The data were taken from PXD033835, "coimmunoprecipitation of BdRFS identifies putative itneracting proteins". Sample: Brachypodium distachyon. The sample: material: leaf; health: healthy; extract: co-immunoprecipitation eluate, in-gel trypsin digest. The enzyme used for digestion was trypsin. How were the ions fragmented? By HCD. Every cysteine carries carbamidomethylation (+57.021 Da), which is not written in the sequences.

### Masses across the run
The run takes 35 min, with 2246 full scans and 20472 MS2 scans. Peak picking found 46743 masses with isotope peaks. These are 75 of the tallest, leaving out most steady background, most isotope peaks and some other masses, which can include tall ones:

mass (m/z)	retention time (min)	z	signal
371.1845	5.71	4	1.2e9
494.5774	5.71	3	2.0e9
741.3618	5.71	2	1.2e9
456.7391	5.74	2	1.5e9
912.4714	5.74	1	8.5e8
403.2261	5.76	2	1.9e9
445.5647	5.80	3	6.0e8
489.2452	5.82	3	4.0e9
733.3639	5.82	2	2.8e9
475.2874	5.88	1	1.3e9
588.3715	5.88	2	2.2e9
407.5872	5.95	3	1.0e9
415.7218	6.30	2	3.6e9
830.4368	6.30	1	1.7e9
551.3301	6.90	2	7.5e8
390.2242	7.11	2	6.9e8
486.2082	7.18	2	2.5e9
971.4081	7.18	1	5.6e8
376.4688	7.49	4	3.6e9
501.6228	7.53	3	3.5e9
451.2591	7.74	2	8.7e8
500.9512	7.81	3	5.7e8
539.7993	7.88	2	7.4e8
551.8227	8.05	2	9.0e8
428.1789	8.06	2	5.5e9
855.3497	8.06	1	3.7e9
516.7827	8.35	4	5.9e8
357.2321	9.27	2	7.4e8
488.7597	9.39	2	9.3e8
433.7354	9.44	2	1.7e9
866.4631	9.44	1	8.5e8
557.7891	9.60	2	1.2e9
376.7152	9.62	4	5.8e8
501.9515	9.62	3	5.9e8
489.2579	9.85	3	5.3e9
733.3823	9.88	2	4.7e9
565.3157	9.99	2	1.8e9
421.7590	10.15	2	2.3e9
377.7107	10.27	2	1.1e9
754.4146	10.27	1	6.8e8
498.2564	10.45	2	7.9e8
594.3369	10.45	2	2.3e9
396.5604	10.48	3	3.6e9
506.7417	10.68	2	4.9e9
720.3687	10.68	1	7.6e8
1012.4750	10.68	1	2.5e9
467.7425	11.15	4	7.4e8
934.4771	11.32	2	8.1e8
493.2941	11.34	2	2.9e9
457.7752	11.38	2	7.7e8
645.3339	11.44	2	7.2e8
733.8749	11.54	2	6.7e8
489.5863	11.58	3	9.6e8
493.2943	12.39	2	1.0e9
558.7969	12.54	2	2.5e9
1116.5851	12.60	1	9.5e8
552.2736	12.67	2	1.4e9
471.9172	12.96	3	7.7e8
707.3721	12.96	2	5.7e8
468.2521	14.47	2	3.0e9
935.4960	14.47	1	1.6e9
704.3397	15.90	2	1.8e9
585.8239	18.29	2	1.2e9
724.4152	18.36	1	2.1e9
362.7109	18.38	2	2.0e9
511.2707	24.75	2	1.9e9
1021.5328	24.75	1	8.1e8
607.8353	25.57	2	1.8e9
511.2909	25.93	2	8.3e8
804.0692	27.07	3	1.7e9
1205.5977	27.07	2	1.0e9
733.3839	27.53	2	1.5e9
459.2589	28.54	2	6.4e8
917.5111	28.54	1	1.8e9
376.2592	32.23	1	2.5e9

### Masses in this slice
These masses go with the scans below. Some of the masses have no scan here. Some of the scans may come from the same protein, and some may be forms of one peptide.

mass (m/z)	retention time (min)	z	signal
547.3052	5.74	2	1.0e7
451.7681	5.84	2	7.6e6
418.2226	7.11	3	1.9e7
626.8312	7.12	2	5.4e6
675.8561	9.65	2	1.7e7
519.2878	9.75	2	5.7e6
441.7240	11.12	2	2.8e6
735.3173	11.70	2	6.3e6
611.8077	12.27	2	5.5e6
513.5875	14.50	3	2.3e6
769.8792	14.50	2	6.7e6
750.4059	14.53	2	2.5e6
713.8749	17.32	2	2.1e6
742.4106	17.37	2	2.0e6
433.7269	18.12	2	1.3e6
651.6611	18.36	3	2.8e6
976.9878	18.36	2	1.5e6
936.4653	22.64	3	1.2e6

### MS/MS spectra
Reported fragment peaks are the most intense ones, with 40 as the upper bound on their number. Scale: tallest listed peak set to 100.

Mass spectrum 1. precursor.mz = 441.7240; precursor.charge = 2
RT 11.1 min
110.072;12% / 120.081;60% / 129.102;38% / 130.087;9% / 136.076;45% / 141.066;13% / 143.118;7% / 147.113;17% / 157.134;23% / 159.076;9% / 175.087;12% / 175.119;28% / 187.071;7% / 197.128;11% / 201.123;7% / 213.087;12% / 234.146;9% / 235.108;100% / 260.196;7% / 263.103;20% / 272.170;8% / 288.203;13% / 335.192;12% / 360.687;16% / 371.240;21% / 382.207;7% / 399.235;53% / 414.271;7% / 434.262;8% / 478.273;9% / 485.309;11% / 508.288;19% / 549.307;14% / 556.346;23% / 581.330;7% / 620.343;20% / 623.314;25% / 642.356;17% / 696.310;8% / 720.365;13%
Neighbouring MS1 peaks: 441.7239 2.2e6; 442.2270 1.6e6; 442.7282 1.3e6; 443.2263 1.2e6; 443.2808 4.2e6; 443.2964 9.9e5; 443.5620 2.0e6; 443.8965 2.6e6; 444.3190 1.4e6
Peak labels: a2 235.108 | Imm-F 120.081 | y1-H2O 129.102 | y6-CH4SO 556.346 | b2 263.103 | y6 620.343 | y1 147.113 | y5 549.307 | y5-CH4SO 485.309 | y4 478.273 | y1-NH3 130.087 | y4-CH4SO 414.271 | y2 260.196
Possible sequences:
#1 DFAAAM[+15.9949]IK, 99%

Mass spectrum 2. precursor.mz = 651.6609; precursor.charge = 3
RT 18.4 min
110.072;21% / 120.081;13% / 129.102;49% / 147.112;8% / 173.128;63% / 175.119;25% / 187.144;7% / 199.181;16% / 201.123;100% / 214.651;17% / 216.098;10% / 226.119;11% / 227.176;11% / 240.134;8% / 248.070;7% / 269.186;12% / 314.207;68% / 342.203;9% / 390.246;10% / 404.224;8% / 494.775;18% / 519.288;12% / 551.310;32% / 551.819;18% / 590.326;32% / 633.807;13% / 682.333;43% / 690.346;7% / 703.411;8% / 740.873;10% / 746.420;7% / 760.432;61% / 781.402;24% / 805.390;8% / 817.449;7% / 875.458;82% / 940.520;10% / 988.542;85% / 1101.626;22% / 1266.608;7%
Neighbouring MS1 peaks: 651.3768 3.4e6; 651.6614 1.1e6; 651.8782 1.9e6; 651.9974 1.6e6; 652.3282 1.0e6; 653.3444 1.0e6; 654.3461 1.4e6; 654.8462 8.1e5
Peak labels: y6 682.333 | y1 175.119 | y7 781.402 | Imm-H 110.072 | Imm-F 120.081 | y12++ 633.807 | y14++ 740.873 | b2 216.098 | y15++ 805.390 | y4 404.224 | y13++ 690.346 | y12 1266.608
Possible sequences:
#1 TNKETIGGFSHVMFATGR, 99%

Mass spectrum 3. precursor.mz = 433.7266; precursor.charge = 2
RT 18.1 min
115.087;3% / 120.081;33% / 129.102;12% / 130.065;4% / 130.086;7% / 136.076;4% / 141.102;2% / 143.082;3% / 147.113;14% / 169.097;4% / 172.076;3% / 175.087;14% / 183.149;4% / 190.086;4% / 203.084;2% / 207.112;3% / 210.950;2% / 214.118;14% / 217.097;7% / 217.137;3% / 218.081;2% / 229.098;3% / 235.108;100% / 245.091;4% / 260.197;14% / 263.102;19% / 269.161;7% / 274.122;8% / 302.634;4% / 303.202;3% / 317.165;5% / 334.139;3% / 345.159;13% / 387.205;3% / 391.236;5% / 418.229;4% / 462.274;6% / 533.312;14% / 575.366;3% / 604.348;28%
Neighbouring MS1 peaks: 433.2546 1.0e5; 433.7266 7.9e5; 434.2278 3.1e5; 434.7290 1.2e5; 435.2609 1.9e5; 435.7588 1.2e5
Against scan 1, this peptide measures about 15.99 Da lighter. Shared peaks include scan 1's b2, y1 and y2. Shifted by that mass: scan 1's y4 to 462.274, y5 to 533.312, y6 to 604.348.
Peak labels: a2 235.108 | Imm-F 120.081 | y6 604.348 | b2 263.102 | y1 147.113 | y5 533.312 | internal-AAA 214.118 | y2 260.197 | internal-AAAM 345.159 | y1-H2O 129.102 | internal-AAM 274.122 | y1-NH3 130.086 | y4 462.274 | y3 391.236 | b2-H2O 245.091 | b3 334.139 | internal-AA 143.082 | internal-AAMI 387.205 | internal-AA-CO 115.087 | internal-AM 203.084
Possible sequences:
#1 DFAAAMIK, 99%

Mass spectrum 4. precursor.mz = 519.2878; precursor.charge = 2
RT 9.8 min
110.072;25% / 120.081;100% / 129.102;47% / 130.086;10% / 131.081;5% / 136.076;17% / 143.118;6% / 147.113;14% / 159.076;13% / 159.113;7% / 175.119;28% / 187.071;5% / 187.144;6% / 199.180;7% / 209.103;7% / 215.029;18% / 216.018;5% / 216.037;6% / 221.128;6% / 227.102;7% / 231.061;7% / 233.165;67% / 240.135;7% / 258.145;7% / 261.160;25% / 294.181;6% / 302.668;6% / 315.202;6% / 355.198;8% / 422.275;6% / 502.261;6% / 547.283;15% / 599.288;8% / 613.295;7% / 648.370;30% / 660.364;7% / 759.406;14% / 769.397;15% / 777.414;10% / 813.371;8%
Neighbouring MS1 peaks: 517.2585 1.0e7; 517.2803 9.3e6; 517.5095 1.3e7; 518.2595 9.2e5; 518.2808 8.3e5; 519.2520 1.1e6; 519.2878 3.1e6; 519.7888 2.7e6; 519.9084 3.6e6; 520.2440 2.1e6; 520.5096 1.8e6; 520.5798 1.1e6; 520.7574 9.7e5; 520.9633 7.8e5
Peak labels: Imm-F 120.081 | a2 233.165 | y1-H2O 129.102 | y5 648.370 | b2 261.160 | y1 147.113 | y6-H2O 759.406 | y1-NH3 130.086 | y6 777.414 | internal-PEK 355.198 | internal-EP 227.102 | internal-EK 258.145 | internal-EK-H2O 240.135 | y3 422.275 | y2 294.181
Possible sequences:
#1 FLEPEKFK, 90%

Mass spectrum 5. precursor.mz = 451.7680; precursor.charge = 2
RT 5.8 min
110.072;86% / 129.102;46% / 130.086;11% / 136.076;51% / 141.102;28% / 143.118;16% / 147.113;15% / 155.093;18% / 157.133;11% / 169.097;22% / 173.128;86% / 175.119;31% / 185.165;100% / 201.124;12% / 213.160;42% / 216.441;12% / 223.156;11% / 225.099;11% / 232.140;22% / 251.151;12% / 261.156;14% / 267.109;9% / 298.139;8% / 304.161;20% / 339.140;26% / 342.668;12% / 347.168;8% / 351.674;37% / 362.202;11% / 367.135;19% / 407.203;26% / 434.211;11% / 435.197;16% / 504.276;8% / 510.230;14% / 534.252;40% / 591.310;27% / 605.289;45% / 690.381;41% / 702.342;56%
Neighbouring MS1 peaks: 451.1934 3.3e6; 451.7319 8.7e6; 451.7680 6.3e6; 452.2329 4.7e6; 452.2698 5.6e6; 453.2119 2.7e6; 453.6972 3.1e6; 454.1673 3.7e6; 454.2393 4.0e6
Peak labels: a2 185.165 | y1-H2O 129.102 | b2 213.160 | y7 690.381 | y6 591.310 | y1 147.113 | y2 261.156 | y3 362.202 | y1-NH3 130.086 | y5 504.276
Possible sequences:
#1 VIVSAATNK, 99%

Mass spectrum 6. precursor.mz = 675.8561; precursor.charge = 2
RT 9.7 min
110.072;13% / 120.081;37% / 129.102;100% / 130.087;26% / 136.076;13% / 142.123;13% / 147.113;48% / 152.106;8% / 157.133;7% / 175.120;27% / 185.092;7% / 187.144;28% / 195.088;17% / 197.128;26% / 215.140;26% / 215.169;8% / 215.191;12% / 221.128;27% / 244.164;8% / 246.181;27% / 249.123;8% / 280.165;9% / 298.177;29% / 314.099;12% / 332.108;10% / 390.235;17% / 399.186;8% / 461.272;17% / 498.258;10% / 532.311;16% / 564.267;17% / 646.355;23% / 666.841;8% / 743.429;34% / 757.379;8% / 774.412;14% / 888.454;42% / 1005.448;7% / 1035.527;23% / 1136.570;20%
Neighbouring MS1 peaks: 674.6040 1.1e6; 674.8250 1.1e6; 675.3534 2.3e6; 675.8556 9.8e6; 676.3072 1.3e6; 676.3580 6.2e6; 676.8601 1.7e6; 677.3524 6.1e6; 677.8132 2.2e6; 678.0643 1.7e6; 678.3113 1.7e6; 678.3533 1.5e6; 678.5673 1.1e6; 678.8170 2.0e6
Peak labels: y1-H2O 129.102 | y1 147.113 | y9 888.454 | Imm-F 120.081 | b3-H2O 298.177 | a2 187.144 | internal-TF-CO 221.128 | y2 246.181 | b2-H2O 197.128 | b2 215.140 | y1-NH3 130.087 | y7 646.355 | y10 1035.527 | y11 1136.570 | y5 461.272 | y4 390.235 | y6 532.311 | y8 774.412 | y8-NH3 757.379 | internal-TF 249.123
Possible sequences:
#1 LTTFNQNAAGSVK, 99%

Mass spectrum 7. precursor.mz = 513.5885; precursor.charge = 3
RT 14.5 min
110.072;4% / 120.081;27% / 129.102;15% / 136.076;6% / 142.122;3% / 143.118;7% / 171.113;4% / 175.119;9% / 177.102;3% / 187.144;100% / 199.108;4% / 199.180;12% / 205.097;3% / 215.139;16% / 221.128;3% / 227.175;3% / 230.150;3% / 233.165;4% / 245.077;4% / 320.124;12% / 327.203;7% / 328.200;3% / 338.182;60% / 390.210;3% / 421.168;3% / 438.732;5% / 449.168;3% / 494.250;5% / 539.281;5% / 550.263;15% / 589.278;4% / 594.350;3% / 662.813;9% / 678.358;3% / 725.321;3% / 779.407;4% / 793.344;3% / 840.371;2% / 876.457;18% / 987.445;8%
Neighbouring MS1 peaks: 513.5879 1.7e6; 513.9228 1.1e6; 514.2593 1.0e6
Peak labels: a2 187.144 | y2 338.182 | Imm-F 120.081 | y7 876.457 | b2 215.139 | y4 550.263 | internal-FGD 320.124 | y1 175.119 | y11++ 662.813 | internal-PTK 327.203 | Imm-Y 136.076 | internal-PTKPD 539.281 | y8-H2O++ 494.250 | y7++ 438.732 | internal-DE 245.077 | internal-PT 199.108 | y10++ 589.278 | internal-PT-CO 171.113 | y6 779.407 | internal-FGDE 449.168 | internal-FG 205.097 | y5 678.358 | y6++ 390.210 | internal-TK 230.150 | internal-FG-CO 177.102
Possible sequences:
#1 TLFGDEPTKPDYR, 99%

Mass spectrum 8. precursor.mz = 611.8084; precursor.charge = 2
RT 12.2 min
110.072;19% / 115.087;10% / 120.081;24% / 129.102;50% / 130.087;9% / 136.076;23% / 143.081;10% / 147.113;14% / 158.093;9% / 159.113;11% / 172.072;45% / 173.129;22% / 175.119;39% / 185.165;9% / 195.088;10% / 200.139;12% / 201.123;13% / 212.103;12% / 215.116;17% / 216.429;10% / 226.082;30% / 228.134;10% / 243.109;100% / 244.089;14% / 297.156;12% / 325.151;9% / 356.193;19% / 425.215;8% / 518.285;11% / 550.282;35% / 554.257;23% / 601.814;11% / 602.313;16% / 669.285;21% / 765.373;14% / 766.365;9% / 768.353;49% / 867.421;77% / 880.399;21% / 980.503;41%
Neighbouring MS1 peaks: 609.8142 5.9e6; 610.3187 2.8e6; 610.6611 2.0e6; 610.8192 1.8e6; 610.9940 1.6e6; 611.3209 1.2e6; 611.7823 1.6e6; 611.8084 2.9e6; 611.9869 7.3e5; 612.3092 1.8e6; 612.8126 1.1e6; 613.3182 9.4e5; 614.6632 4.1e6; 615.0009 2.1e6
Peak labels: b3 243.109 | y7 867.421 | y6 768.353 | b2 172.072 | y8 980.503 | y1 175.119 | b3-NH3 226.082 | Imm-Y 136.076 | y4 554.257 | y5 669.285 | b4 356.193 | a3 215.116 | y1-NH3 158.093 | y3 425.215
Possible sequences:
#1 NGAIVVDEYSR, 99%

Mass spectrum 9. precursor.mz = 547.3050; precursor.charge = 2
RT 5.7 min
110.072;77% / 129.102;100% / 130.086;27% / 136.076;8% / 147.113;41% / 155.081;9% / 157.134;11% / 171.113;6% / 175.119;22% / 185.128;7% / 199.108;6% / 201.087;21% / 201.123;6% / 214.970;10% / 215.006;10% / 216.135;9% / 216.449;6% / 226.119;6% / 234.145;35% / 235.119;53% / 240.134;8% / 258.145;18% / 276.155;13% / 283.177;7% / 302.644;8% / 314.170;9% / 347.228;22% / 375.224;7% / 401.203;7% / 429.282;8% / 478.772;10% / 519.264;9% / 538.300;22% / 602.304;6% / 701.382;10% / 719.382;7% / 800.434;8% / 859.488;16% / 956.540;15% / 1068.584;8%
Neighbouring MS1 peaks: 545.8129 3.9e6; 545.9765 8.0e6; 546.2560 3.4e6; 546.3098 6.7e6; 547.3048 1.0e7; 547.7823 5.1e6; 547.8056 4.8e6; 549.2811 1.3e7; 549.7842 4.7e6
Peak labels: y1-H2O 129.102 | Imm-H 110.072 | b2 235.119 | y1 147.113 | y1-NH3 130.086 | precursor-H2O++ 538.300 | y2-H2O 258.145 | y9 859.488 | y10 956.540 | y2 276.155 | y10++ 478.772 | internal-PG 155.081 | b9-H2O 800.434 | y3 375.224 | b8 719.382 | internal-TV 201.123 | internal-PGA 226.119 | b7-H2O 602.304
Possible sequences:
#1 HPGATVGVVEK, 99%

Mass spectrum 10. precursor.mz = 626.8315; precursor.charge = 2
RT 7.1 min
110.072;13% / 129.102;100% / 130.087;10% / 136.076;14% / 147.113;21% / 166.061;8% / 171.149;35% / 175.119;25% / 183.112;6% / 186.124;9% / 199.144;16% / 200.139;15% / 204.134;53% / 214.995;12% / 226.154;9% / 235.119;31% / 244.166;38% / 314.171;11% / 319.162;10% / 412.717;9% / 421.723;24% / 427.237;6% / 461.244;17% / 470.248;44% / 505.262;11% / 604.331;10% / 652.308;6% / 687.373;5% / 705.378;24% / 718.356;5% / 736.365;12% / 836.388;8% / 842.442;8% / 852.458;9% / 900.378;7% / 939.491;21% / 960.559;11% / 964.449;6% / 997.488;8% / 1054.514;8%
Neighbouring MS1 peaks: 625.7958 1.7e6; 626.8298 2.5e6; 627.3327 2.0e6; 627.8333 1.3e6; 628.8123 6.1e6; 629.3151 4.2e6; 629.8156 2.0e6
Peak labels: y1-H2O 129.102 | y2 204.134 | y9++ 470.248 | a2 171.149 | internal-PH 235.119 | y7 705.378 | y8++ 421.723 | y9 939.491 | y1 147.113 | y9-H2O++ 461.244 | b2 199.144 | Imm-H 110.072 | b3 314.171 | y5 505.262 | y6 604.331 | y1-NH3 130.087 | y3 319.162 | y8-H2O++ 412.717 | y2-H2O 186.124 | y8 842.442 | y10 1054.514 | y7-H2O 687.373
Possible sequences:
#1 VVDPHTVSVDGK, 99%

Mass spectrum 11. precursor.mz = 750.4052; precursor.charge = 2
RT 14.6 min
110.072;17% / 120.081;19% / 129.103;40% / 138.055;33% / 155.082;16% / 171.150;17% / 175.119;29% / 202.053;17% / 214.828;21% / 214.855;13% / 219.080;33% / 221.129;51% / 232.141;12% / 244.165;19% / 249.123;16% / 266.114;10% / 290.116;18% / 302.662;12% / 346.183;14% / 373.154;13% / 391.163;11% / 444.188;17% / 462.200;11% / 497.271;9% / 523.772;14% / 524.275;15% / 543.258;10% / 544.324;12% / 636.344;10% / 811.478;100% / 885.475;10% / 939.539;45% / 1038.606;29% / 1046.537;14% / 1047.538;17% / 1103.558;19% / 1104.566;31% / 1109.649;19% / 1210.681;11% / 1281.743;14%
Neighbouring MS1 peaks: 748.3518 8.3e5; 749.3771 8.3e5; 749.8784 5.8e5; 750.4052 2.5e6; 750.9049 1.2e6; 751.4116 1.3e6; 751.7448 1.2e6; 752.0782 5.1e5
Peak labels: y9 811.478 | y10 939.539 | b2 219.080 | y11 1038.606 | y1 175.119 | y12 1109.649 | b3 290.116 | b5-H2O 444.188 | b2-CH4SO 155.082 | y4 346.183 | y14 1281.743 | b4-H2O 373.154 | y2 232.141 | y6 544.324 | b4 391.163 | b5 462.200 | y13 1210.681 | b6-H2O 543.258 | b6-CH4SO 497.271
Possible sequences:
#1 AM[+15.9949]ATAVQPAVVVGGGR, 99%

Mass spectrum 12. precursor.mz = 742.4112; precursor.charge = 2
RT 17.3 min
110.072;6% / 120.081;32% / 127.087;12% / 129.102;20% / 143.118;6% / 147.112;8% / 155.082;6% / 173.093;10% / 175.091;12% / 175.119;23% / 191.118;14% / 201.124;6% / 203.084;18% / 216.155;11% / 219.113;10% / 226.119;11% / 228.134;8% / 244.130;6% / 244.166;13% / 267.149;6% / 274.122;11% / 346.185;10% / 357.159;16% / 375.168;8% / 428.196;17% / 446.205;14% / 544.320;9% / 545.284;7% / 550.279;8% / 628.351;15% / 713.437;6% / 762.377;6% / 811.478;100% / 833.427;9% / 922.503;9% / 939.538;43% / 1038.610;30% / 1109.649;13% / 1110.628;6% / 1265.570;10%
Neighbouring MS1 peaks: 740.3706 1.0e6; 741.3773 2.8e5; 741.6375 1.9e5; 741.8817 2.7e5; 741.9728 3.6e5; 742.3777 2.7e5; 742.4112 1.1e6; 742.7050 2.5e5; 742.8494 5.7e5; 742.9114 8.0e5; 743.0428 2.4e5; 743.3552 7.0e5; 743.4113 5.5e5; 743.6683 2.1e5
Against scan 11, this peptide measures about 15.99 Da lighter. Shared peaks include scan 11's y1, y4, y6, y9, y10, y11 and y12. Moved by the same mass: scan 11's b3 to 274.122, b4 to 375.168, b5 to 446.205.
Peak labels: y9 811.478 | y10 939.538 | y11 1038.610 | y1 175.119 | b2 203.084 | b5-H2O 428.196 | b4-H2O 357.159 | b5 446.205 | y12 1109.649 | a2 175.091 | b3 274.122 | internal-QP 226.119 | internal-AT 173.093 | y4 346.185 | y6 544.320 | y10-NH3 922.503 | b4 375.168 | internal-VQ 228.134 | b6 545.284 | internal-AT-H2O 155.082 | internal-ATA 244.130
Possible sequences:
#1 AMATAVQPAVVVGGGR, 99%

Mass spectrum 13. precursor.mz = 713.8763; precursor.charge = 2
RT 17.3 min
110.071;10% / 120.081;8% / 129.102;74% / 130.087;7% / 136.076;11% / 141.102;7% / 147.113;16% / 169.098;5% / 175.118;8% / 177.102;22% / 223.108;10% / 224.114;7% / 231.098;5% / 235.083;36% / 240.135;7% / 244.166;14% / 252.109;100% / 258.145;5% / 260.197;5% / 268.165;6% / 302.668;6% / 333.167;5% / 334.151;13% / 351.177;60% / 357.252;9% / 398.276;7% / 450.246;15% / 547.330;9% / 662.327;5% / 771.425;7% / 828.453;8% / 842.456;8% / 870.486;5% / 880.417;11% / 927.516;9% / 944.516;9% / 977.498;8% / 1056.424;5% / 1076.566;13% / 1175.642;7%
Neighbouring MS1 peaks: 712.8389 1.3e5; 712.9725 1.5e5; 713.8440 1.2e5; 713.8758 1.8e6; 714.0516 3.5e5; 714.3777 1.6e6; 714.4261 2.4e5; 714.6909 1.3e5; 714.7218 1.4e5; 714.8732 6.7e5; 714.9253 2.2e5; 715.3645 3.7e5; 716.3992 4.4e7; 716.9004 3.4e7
Peak labels: b2 252.109 | b3 351.177 | b2-NH3 235.083 | b4 450.246 | y10 1076.566 | b3-NH3 334.151 | b8 880.417 | Imm-H 110.071 | y5 547.330 | y9 977.498 | internal-KLGV 398.276 | a2 224.114 | internal-EK-H2O 240.135 | y11 1175.642 | b3-H2O 333.167 | internal-EK 258.145 | b6-H2O 662.327 | internal-TE 231.098
Possible sequences:
#1 NHVVTEAEKLGVM, 80%

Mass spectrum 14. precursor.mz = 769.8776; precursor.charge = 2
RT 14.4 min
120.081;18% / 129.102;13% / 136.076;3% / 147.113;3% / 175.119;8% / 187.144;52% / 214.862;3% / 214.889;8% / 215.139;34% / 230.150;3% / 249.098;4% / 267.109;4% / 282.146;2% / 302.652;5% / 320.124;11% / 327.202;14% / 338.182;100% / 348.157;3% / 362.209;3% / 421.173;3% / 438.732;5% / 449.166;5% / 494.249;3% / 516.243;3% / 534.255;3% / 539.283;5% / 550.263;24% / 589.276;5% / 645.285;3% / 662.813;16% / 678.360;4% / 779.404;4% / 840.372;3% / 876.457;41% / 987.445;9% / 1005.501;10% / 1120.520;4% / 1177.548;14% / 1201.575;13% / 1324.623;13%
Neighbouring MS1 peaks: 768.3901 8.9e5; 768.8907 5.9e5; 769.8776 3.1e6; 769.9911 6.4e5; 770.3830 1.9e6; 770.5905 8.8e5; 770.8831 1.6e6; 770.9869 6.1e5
Same neutral mass as scan 7, in a different charge state and at about the same time. Shared peaks include scan 7's y2, y4, y5, y6, y7, y7++, y10++ and y11++.
Peak labels: y2 338.182 | a2 187.144 | y7 876.457 | b2 215.139 | y4 550.263 | Imm-F 120.081 | y11++ 662.813 | internal-PTK 327.202 | y10 1177.548 | y11 1324.623 | b11 1201.575 | internal-FGD 320.124 | y8 1005.501 | y1 175.119 | y10++ 589.276 | internal-PTKPD 539.283 | y7++ 438.732 | internal-FGDE 449.166 | y9 1120.520 | y5 678.360 | y6 779.404 | y8-H2O++ 494.249 | internal-TK 230.150 | Imm-Y 136.076 | b3 362.209 | b5 534.255 | b5-H2O 516.243 | b6-H2O 645.285
Possible sequences:
#1 TLFGDEPTKPDYR, 99%

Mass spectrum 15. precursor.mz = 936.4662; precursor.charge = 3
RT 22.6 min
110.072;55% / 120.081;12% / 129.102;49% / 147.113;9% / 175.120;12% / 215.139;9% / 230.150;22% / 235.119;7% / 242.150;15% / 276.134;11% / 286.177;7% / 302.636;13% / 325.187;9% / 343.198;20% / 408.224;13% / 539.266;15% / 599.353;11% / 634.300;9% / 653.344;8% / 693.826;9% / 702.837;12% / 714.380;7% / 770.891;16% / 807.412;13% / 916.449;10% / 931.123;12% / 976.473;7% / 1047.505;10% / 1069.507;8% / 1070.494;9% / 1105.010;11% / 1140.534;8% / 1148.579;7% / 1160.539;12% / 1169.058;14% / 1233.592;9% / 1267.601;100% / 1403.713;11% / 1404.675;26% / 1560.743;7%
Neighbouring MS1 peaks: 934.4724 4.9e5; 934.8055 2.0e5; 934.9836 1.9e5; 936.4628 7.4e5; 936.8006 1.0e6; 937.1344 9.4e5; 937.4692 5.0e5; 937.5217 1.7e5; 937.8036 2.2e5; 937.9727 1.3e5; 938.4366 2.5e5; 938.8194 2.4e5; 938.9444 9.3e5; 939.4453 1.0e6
Peak labels: y11 1267.601 | Imm-H 110.072 | y12 1404.675 | internal-TK 230.150 | b4 343.198 | b15++ 770.891 | b3 242.150 | y21++ 1169.058 | y21-NH3++ 1160.539 | Imm-F 120.081 | y1 175.120 | y12++ 702.837 | b6 599.353 | b14 1403.713 | y20++ 1105.010 | b10 1047.505 | y17++ 916.449 | y12-H2O++ 693.826 | y11++ 634.300 | internal-LT 215.139 | b4-H2O 325.187 | y9 1069.507 | y5 653.344 | b11 1148.579 | internal-HP 235.119 | b9 976.473 | y14 1560.743 | b7 714.380
Possible sequences:
#1 AGLTKQDFDATVGVHPTSAEEFVTMR, 99%

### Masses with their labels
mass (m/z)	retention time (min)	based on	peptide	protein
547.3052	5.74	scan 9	HPGATVGVVEK	Uncharacterized protein (I1I2E8)
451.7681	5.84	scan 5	VIVSAATNK	Glutathione reductase (I1H9E5)
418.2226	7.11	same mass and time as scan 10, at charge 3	VVDPHTVSVDGK	Glutathione reductase (I1H9E5)
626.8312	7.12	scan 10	VVDPHTVSVDGK	Glutathione reductase (I1H9E5)
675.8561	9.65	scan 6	LTTFNQNAAGSVK	C-terminal processing peptidase (A0A0Q3HSX2)
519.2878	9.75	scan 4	FLEPEKFK	C-terminal processing peptidase (A0A0Q3HSX2)
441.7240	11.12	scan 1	DFAAAM[+15.9949]IK	Peroxidase (I1GYF3)
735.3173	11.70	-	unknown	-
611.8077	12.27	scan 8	NGAIVVDEYSR	Glutathione reductase (I1H9E5)
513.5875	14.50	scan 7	TLFGDEPTKPDYR	Glutathione reductase (I1H9E5)
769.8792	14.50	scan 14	TLFGDEPTKPDYR	Glutathione reductase (I1H9E5)
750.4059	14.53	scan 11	AM[+15.9949]ATAVQPAVVVGGGR	Uncharacterized protein (I1I2E8)
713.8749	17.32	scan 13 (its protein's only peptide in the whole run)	NHVVTEAEKLGVM (uncertain)	(S)-2-hydroxy-acid oxidase (A0A0Q3LDI0), if the peptide is right (rests on one peptide)
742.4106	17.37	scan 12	AMATAVQPAVVVGGGR	Uncharacterized protein (I1I2E8)
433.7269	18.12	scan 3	DFAAAMIK	Peroxidase (I1GYF3)
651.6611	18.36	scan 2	TNKETIGGFSHVMFATGR	Glutathione reductase (I1H9E5)
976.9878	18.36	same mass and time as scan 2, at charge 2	TNKETIGGFSHVMFATGR	Glutathione reductase (I1H9E5)
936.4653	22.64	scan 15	AGLTKQDFDATVGVHPTSAEEFVTMR	Glutathione reductase (I1H9E5)

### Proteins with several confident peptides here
- Scans 2, 5, 7, 8, 10, 14 and 15: 6 peptides of Glutathione reductase (LOC100834653, I1H9E5). These scans cover residues 197-208, 326-343, 362-372, 404-416, 470-478 and 502-527 of its 551 residues.
- Scans 4 and 6: 2 peptides of C-terminal processing peptidase (LOC100834968, A0A0Q3HSX2). These scans cover residues 165-172 and 298-310 of its 488 residues.
- Scans 9, 11 and 12: 2 peptides of Uncharacterized protein (LOC100834027, I1I2E8). These scans cover residues 44-59 and 214-224 of its 310 residues.